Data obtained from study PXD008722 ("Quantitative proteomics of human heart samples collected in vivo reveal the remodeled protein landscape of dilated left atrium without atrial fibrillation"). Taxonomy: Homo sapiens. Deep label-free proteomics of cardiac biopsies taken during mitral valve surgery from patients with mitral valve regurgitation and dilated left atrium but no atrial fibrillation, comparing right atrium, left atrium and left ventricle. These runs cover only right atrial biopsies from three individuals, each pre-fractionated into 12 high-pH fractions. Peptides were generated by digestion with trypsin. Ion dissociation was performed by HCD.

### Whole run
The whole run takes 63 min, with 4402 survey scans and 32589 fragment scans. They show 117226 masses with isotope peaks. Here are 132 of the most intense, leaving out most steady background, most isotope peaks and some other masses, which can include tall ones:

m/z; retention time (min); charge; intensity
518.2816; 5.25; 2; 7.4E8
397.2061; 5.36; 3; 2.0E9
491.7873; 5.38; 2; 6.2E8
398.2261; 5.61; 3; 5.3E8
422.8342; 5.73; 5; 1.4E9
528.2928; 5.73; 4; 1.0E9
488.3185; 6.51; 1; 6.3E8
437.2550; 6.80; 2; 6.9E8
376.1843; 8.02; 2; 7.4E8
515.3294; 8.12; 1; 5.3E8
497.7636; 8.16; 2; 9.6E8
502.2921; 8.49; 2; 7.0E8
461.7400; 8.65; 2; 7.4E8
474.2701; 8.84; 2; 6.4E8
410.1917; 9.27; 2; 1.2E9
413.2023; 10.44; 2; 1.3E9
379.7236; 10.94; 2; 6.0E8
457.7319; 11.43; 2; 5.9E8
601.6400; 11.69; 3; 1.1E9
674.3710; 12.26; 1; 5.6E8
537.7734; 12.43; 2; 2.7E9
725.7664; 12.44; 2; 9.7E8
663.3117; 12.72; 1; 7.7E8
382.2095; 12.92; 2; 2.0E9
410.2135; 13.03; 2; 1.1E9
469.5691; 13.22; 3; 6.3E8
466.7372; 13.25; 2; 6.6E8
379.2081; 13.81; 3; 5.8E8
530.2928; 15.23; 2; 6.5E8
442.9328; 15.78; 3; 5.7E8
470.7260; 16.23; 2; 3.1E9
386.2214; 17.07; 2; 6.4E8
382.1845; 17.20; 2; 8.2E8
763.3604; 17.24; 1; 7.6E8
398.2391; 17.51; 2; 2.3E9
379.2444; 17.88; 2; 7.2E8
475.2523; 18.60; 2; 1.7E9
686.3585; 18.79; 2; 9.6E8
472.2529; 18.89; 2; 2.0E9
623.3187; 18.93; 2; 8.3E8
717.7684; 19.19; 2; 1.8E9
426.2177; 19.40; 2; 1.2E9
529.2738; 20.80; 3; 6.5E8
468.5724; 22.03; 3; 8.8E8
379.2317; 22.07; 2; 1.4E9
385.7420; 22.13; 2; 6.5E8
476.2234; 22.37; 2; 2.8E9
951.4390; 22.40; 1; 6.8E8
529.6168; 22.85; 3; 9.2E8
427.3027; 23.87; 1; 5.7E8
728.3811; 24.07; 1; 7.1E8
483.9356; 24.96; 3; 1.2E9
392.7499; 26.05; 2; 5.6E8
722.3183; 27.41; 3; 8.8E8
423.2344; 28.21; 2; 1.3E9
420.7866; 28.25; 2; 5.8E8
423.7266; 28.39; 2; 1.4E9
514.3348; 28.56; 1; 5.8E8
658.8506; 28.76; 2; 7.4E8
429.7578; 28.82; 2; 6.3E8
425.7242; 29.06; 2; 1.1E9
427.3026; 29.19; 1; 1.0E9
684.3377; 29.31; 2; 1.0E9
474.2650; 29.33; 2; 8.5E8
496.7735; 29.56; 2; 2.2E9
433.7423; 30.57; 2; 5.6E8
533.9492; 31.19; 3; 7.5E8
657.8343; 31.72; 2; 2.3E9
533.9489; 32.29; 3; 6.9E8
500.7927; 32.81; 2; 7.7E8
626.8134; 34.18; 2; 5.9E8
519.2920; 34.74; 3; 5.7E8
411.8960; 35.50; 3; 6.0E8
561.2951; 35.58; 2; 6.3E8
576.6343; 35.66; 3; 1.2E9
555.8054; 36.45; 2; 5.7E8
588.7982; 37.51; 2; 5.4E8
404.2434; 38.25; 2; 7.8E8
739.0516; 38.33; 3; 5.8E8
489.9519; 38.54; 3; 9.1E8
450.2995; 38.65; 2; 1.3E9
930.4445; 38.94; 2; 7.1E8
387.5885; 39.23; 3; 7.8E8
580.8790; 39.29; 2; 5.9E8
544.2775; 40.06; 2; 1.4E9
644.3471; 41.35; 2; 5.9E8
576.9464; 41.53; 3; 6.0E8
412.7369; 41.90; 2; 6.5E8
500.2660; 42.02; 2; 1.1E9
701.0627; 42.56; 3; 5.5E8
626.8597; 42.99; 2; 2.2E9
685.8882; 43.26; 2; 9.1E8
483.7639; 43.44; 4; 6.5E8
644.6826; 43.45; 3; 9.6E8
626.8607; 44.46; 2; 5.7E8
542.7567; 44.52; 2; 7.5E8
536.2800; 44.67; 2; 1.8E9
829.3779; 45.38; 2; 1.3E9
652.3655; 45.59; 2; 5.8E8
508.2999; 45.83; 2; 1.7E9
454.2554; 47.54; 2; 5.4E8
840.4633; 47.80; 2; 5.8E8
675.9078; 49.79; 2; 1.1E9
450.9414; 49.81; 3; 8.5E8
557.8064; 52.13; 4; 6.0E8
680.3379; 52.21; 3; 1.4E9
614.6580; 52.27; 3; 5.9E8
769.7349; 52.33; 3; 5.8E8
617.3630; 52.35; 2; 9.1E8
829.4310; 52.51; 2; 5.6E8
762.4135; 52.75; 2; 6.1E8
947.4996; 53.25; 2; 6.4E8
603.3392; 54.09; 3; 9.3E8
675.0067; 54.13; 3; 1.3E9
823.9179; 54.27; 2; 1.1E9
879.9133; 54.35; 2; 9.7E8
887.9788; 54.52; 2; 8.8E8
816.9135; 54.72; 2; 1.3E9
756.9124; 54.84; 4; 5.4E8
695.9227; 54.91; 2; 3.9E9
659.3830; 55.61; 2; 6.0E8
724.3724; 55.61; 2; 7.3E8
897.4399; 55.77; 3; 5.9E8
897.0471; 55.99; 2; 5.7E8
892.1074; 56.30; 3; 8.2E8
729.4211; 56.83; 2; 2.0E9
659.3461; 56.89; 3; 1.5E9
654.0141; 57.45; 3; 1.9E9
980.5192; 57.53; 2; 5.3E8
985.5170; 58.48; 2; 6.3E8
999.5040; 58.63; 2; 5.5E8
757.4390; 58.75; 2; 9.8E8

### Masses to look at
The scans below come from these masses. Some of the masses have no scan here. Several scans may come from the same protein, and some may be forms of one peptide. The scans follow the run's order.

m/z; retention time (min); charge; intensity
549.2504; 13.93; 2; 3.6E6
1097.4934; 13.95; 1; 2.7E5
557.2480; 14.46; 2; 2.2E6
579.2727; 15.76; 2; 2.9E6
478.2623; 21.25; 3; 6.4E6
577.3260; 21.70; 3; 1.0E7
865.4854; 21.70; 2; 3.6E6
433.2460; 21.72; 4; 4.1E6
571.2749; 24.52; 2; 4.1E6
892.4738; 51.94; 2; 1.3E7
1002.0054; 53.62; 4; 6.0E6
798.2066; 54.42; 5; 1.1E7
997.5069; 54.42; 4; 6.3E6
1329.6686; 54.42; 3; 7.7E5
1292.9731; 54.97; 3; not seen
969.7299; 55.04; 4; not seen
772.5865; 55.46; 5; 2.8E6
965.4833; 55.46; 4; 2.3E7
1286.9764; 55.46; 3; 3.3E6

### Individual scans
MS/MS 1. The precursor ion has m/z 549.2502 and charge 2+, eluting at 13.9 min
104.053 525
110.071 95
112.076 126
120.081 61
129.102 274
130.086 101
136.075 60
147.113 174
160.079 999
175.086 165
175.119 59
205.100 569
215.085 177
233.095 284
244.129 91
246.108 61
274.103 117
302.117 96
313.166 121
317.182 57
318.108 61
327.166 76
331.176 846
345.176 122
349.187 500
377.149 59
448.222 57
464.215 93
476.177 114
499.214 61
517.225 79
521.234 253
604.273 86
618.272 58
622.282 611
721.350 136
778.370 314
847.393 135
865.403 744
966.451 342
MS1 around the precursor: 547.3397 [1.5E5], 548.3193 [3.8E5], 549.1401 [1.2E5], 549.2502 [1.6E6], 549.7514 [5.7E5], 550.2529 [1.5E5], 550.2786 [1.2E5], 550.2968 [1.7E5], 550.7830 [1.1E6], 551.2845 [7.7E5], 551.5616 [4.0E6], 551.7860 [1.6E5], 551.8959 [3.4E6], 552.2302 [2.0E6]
Peptide call: MTSGVTGDW(+15.99)K - probable
Labelled peaks: y2-H2O+ at 331.18, y8+ at 865.40, y5+ at 622.28, a2+ at 205.10, immonium M at 104.05, y2+ at 349.19, y9+ at 966.45, y7+ at 778.37, b2+ at 233.10, y1-H2O+ at 129.10, y4+ at 521.23, b2-H2O+ at 215.09, y1+ at 147.11, y6+ at 721.35, y8-H2O+ at 847.39, internal TSGV at 345.18, internal TGD at 274.10, internal TGDW(+15.99) at 476.18, y1-NH3+ at 130.09, b3-H2O+ at 302.12, y3+ at 464.22, internal SGV at 244.13, y5-H2O+ at 604.27, internal TSG at 246.11, internal DW(+15.99) at 318.11, b4+ at 377.15

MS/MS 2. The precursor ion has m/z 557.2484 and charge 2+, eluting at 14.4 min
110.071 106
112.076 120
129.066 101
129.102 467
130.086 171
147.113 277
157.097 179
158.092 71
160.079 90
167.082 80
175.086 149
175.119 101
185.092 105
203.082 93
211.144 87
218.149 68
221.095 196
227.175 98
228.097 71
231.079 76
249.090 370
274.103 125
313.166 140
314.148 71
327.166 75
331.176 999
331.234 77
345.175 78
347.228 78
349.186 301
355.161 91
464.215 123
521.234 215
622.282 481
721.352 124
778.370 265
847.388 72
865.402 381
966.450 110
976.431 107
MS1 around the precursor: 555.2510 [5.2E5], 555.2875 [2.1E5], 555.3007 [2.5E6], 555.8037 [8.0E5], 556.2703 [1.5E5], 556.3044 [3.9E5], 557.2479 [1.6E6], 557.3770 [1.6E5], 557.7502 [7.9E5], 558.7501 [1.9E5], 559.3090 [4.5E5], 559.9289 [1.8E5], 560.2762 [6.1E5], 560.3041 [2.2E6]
Compared with scan 1, the neutral mass is about 16.00 Da heavier. Recurring here: scan 1's y2+, y3+, y4+, y5+, y6+, y7+, y8+ and y9+. Moved by the same mass: that scan's b2+ to 249.09.
Peptide call: M(+15.99)TSGVTGDW(+15.99)K - probable
Labelled peaks: y2-H2O+ at 331.18, y5+ at 622.28, y1-H2O+ at 129.10, y8+ at 865.40, b2+ at 249.09, y2+ at 349.19, y1+ at 147.11, y7+ at 778.37, y4+ at 521.23, a2+ at 221.10, internal GV at 157.10, y1-NH3+ at 130.09, internal TGD at 274.10, y6+ at 721.35, y3+ at 464.22, y9+ at 966.45, b2-CH4SO+ at 185.09, internal TSGV at 345.18, b2-H2O+ at 231.08, y8-H2O+ at 847.39

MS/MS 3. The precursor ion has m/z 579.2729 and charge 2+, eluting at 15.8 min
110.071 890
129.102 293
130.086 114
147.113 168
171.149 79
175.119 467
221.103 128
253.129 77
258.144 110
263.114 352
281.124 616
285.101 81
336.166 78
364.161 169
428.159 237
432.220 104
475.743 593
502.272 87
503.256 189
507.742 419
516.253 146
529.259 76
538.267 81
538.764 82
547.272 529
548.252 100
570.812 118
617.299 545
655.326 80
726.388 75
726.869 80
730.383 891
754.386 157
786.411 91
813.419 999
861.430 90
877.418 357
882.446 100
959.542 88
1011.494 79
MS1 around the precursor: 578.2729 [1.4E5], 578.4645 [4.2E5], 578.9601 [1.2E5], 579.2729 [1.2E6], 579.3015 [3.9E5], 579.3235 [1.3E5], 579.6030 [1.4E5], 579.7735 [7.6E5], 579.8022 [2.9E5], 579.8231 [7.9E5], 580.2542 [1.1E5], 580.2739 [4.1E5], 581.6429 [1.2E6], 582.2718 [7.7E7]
Peptide call: (+42.01)-THM(+15.99)LNAAADR - secure
Labelled peaks: y8-CH4SO+ at 813.42, y7+ at 730.38, immonium H at 110.07, b2+ at 281.12, y9-CH4SO++ at 475.74, y6+ at 617.30, precursor-CH4SO++ at 547.27, y1+ at 175.12, y9++ at 507.74, y8+ at 877.42, b2-H2O+ at 263.11, b3+ at 428.16, y5+ at 503.26, b3-CH4SO+ at 364.16, y4+ at 432.22, internal HM(+15.99) at 285.10, a2+ at 253.13

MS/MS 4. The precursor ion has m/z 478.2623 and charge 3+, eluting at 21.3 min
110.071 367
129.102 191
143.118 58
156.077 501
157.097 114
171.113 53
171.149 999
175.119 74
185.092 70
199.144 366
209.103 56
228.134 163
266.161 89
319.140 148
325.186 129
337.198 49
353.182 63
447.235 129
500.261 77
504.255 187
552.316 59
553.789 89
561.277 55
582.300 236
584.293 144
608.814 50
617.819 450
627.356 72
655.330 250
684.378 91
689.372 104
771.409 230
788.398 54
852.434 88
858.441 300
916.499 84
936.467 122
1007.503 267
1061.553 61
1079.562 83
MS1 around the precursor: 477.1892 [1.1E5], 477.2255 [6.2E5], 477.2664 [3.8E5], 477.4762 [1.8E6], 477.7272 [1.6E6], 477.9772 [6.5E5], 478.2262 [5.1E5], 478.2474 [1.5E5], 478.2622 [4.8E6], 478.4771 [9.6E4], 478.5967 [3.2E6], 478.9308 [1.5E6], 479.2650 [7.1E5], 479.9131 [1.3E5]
Peptide call: VVAGVAN(-17.03)ALAHKYH - favoured
Labelled peaks: a2+ at 171.15, y1+ at 156.08, y12++ at 617.82, immonium H at 110.07, b2+ at 199.14, y9+ at 1007.50, y5+ at 655.33, y11++ at 582.30, internal GV-CO at 129.10, y9++ at 504.26, internal VAG at 228.13, y2+ at 319.14, y4+ at 584.29, y3+ at 447.24, y8+ at 936.47, internal GV at 157.10, internal HK at 266.16, y10++ at 553.79, internal AHKY at 500.26, internal AN(-17.03)AL at 353.18, internal VA-CO at 143.12, internal AH at 209.10, internal VA at 171.11, internal AHK at 337.20

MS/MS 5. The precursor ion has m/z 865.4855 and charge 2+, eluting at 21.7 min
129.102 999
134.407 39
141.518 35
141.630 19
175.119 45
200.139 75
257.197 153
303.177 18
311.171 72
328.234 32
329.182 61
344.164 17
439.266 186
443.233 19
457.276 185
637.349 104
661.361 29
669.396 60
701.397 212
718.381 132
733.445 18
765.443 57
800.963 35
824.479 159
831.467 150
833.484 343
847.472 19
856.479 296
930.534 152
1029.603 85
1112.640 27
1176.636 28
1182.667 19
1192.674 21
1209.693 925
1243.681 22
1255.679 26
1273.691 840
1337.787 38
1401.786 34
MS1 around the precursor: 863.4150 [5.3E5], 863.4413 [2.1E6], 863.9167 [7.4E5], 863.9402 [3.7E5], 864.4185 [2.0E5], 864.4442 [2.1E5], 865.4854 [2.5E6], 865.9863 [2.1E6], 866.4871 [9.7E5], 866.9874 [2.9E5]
Peptide call: EAKKPM(+15.99)VVLGSSALQR - secure
Labelled peaks: y12-CH4SO+ at 1209.69, y12+ at 1273.69, precursor-CH4SO++ at 833.48, precursor-H2O++ at 856.48, y13++ at 701.40, b4-H2O+ at 439.27, b4+ at 457.28, internal KK at 257.20, y9+ at 930.53, y8+ at 831.47, y7+ at 718.38, y12++ at 637.35, y10+ at 1029.60, internal AK at 200.14, b3-H2O+ at 311.17, b3+ at 329.18, y13-CH4SO++ at 669.40, y14++ at 765.44, y1+ at 175.12, y13-CH4SO+ at 1337.79, y15++ at 800.96, y13+ at 1401.79, internal AKK at 328.23, y6+ at 661.36, y11+ at 1176.64, y11-CH4SO+ at 1112.64, y12-H2O+ at 1255.68, internal PM(+15.99)VV at 443.23, y14-CH4SO++ at 733.45, y2+ at 303.18, internal PM(+15.99)V at 344.16

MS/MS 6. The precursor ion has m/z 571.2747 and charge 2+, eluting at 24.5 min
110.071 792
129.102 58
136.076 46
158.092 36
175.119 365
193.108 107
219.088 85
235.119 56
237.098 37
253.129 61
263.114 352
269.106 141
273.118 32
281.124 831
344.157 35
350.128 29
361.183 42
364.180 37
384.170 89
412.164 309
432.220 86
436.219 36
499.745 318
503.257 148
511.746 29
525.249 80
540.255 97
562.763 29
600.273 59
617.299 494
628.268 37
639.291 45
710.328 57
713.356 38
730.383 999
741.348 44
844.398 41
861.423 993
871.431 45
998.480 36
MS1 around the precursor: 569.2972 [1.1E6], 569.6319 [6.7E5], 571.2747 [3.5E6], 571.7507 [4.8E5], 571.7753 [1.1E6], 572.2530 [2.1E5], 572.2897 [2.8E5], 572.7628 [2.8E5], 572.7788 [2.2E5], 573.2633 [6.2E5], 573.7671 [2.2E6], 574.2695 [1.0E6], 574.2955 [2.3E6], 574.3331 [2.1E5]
Against scan 3, the neutral mass is about 16.00 Da lighter. Shared peaks include that scan's b2+, y1+, y4+, y5+, y6+ and y7+. Moved by the same mass, divided by the ion's charge: that scan's b3+ to 412.16, y8+ to 861.42, y9++ to 499.75.
Peptide call: (+42.01)-THMLNAAADR - secure
Labelled peaks: y7+ at 730.38, y8+ at 861.42, b2+ at 281.12, immonium H at 110.07, y6+ at 617.30, y1+ at 175.12, b2-H2O+ at 263.11, y9++ at 499.75, b3+ at 412.16, y5+ at 503.26, internal HM at 269.11, a3+ at 384.17, y4+ at 432.22, b4+ at 525.25, a2+ at 253.13, y6-NH3+ at 600.27, b6+ at 710.33, b5+ at 639.29, y3+ at 361.18, y8-NH3+ at 844.40, y7-NH3+ at 713.36, y1-NH3+ at 158.09, y9+ at 998.48, y3-NH3+ at 344.16, y2-NH3+ at 273.12, precursor-NH3++ at 562.76

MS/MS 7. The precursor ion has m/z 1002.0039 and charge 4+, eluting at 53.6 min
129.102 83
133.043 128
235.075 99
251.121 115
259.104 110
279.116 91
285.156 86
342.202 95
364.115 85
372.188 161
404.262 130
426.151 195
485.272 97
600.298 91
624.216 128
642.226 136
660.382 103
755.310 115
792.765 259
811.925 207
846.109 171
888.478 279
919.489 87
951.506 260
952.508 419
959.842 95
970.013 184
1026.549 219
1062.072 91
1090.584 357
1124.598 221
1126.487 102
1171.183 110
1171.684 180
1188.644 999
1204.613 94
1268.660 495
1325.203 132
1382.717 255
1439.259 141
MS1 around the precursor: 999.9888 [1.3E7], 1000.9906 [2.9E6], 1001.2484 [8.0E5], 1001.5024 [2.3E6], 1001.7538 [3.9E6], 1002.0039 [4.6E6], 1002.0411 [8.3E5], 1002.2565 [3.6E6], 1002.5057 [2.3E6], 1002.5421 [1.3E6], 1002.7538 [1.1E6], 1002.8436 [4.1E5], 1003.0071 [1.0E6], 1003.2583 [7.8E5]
Peptide call: MFM(+15.99)SELSGNIIDIC(+57.02)PVGALTSKPYAFTARPWETRK with an M+2 precursor - favoured; M(+15.99)FMSELSGNIIDIC(+57.02)PVGALTSKPYAFTARPWETRK with an M+2 precursor - outside chance
Localization is not certain.
Labelled peaks (first sequence): y21++ at 1188.64, y22++ at 1268.66, y19++ at 1090.58, y21+++ at 792.77, y24++ at 1382.72, y17++ at 1026.55, y13++ at 811.93, b3+ at 426.15, y16++ at 970.01, y22+++ at 846.11, internal LSGN at 372.19, y25++ at 1439.26, b5+ at 642.23, y23++ at 1325.20, y3+ at 404.26, immonium C(cam) at 133.04, b5-H2O+ at 624.22, a2+ at 251.12, b6+ at 755.31, internal SGN at 259.10, b10+ at 1126.49, internal M(+15.99)S at 235.08, y25+++ at 959.84, internal IID at 342.20, y18++ at 1062.07, b2+ at 279.12, y15++ at 919.49, internal GNI at 285.16, internal M(+15.99)SE at 364.12, y1-H2O+ at 129.10

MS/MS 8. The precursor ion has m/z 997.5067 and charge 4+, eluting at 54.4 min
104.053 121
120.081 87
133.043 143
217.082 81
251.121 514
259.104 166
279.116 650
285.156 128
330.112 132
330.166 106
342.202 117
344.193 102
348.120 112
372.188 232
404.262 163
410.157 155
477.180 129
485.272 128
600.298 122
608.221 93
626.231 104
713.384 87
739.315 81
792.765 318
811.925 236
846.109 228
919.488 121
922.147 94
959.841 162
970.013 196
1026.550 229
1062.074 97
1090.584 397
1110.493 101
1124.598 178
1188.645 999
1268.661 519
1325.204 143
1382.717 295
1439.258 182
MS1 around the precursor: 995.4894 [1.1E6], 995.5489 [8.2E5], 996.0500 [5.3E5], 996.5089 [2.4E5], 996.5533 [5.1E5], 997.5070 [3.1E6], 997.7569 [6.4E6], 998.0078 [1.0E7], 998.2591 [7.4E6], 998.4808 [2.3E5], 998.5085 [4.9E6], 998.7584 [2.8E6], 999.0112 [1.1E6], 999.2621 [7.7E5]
Peptide call: MFMSELSGNIIDIC(+57.02)PVGALTSKPYAFTARPWETRK - probable
Labelled peaks: y21++ at 1188.65, b2+ at 279.12, y22++ at 1268.66, a2+ at 251.12, y19++ at 1090.58, y21+++ at 792.77, y24++ at 1382.72, y13++ at 811.93, internal LSGN at 372.19, y17++ at 1026.55, y22+++ at 846.11, y16++ at 970.01, y25++ at 1439.26, internal SGN at 259.10, y3+ at 404.26, y25+++ at 959.84, b3+ at 410.16, y23++ at 1325.20, immonium C(cam) at 133.04, internal MSE-H2O at 330.11, internal GNI at 285.16, immonium M at 104.05, y15++ at 919.49, internal IID at 342.20, internal MSE at 348.12, internal SEL at 330.17, b5+ at 626.23, b10+ at 1110.49, y18++ at 1062.07, y24+++ at 922.15, b5-H2O+ at 608.22, immonium F at 120.08, internal SE at 217.08, b6+ at 739.32

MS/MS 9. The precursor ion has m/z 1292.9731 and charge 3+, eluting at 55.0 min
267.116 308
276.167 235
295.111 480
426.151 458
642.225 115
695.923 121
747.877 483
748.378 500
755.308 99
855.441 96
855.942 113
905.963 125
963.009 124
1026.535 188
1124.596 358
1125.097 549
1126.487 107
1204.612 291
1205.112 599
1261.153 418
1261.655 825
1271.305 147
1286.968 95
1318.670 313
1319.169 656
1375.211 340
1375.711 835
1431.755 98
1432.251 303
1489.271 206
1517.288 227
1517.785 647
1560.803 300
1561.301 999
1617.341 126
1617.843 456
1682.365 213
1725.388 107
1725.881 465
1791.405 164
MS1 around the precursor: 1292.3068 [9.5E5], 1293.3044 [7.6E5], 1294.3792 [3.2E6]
Peptide call: M(+15.99)FMSELSGNIIDIC(+57.02)PVGALTSKPYAFTARPWETR with an M+2 precursor - favoured; MFM(+15.99)SELSGNIIDIC(+57.02)PVGALTSKPYAFTARPWETR with an M+2 precursor - outside chance
Localization is not certain.
Labelled peaks (first sequence): y28++ M+1 at 1561.30, y24++ M+1 at 1375.71, y22++ M+1 at 1261.66, y23++ M+1 at 1319.17, y27++ M+1 at 1517.79, y21++ M+1 at 1205.11, y20++ M+1 at 1125.10, y12++ M+1 at 748.38, y12++ at 747.88, b2+ at 295.11, y31++ M+1 at 1725.88, b3+ at 426.15, y29++ M+1 at 1617.84, y22++ at 1261.15, y20++ at 1124.60, y24++ at 1375.21, y23++ at 1318.67, a2+ at 267.12, y25++ M+1 at 1432.25, y28++ at 1560.80, y21++ at 1204.61, y2+ at 276.17, y27++ at 1517.29, y18++ at 1026.54, y29++ at 1617.34, y15++ at 905.96, b5+ at 642.23, y14++ M+1 at 855.94, b10+ at 1126.49, y31++ at 1725.39, b6+ at 755.31, y25++ at 1431.76, y14++ at 855.44

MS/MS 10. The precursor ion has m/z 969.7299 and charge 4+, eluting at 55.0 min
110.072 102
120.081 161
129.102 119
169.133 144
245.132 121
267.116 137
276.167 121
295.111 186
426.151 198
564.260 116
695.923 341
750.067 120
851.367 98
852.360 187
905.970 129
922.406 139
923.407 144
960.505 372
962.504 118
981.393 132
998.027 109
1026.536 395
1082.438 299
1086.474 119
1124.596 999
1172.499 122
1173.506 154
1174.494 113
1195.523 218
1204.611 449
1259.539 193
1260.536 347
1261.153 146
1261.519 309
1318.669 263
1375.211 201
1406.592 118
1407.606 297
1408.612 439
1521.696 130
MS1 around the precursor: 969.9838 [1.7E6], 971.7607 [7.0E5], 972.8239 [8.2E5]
Peptide call: M(+15.99)FMSELSGNIIDIC(+57.02)PVGALTSKPYAFTARPWETR with an M+1 precursor - probable
Labelled peaks: y20++ at 1124.60, y21++ at 1204.61, y18++ at 1026.54, y23++ at 1318.67, y24++ at 1375.21, b3+ at 426.15, b2+ at 295.11, immonium F at 120.08, y22++ at 1261.15, a2+ at 267.12, y15++ at 905.97, y2+ at 276.17, y20+++ at 750.07, y16++ at 962.50, y17++ at 998.03

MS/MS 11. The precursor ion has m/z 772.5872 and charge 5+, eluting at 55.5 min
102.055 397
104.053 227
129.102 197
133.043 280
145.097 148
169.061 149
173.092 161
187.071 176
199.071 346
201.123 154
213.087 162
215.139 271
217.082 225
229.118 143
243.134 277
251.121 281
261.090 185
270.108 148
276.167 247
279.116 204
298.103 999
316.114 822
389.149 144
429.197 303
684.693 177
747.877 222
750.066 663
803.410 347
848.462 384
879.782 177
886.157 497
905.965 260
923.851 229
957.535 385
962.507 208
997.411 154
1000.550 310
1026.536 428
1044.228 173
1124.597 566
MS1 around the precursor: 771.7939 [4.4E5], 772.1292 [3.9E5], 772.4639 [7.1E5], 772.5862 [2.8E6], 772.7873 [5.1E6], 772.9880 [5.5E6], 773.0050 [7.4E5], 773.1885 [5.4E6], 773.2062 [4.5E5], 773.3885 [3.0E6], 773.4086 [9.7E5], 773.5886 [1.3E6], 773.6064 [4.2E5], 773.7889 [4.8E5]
Compared with scan 8, the neutral mass is about 128.10 Da lighter. Shared peaks include that scan's b2+. Moved by the same mass, divided by the ion's charge: scan 8's y3+ to 276.17 (y2+ here), y13++ to 747.88 (y12++ here), y16++ to 905.97 (y15++ here), y17++ to 962.51 (y16++ here), y19++ to 1026.54 (y18++ here).
Peptide call: MFMSELSGNIIDIC(+57.02)PVGALTSKPYAFTARPWETR - probable
Labelled peaks: y20+++ at 750.07, y20++ at 1124.60, y18++ at 1026.54, immonium E at 102.06, y21+++ at 803.41, a2+ at 251.12, immonium C(cam) at 133.04, y15++ at 905.97, y2+ at 276.17, immonium M at 104.05, y12++ at 747.88, y16++ at 962.51, b2+ at 279.12, y18+++ at 684.69, b9+ at 997.41, internal DIC(+57.02) at 389.15

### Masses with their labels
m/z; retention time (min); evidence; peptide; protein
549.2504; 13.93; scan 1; MTSGVTGDW(+15.99)K; NDUFS1
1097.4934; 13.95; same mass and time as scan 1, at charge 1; MTSGVTGDW(+15.99)K; NDUFS1
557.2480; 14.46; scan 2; M(+15.99)TSGVTGDW(+15.99)K; NDUFS1
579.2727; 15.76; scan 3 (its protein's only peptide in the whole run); (+42.01)-THM(+15.99)LNAAADR; ABCD2 (rests on one peptide)
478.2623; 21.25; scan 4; VVAGVAN(-17.03)ALAHKYH (uncertain); HBB (or a close relative), if the peptide is right
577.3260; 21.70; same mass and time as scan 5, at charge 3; EAKKPM(+15.99)VVLGSSALQR; NDUFS1
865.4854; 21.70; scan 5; EAKKPM(+15.99)VVLGSSALQR; NDUFS1
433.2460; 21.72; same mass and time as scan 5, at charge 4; EAKKPM(+15.99)VVLGSSALQR; NDUFS1
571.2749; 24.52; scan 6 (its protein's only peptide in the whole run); (+42.01)-THMLNAAADR; ABCD2 (rests on one peptide)
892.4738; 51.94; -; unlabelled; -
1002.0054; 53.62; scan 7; MFM(+15.99)SELSGNIIDIC(+57.02)PVGALTSKPYAFTARPWETRK with an M+2 precursor (site uncertain); NDUFS1
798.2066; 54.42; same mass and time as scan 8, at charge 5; MFMSELSGNIIDIC(+57.02)PVGALTSKPYAFTARPWETRK; NDUFS1
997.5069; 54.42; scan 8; MFMSELSGNIIDIC(+57.02)PVGALTSKPYAFTARPWETRK; NDUFS1
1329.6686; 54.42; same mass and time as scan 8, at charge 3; MFMSELSGNIIDIC(+57.02)PVGALTSKPYAFTARPWETRK; NDUFS1
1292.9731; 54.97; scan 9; M(+15.99)FMSELSGNIIDIC(+57.02)PVGALTSKPYAFTARPWETR with an M+2 precursor (site uncertain); NDUFS1
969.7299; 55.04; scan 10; M(+15.99)FMSELSGNIIDIC(+57.02)PVGALTSKPYAFTARPWETR with an M+1 precursor; NDUFS1
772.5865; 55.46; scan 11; MFMSELSGNIIDIC(+57.02)PVGALTSKPYAFTARPWETR; NDUFS1
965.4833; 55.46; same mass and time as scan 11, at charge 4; MFMSELSGNIIDIC(+57.02)PVGALTSKPYAFTARPWETR; NDUFS1
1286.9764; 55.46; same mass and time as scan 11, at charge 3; MFMSELSGNIIDIC(+57.02)PVGALTSKPYAFTARPWETR; NDUFS1

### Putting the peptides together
- Scans 1, 2, 5, 7, 8, 9, 10 and 11: 4 peptides of NADH-ubiquinone oxidoreductase 75 kDa subunit, mitochondrial (NDUFS1, P28331). These scans cover residues 213-247, 468-483 and 502-511 of its 727 residues.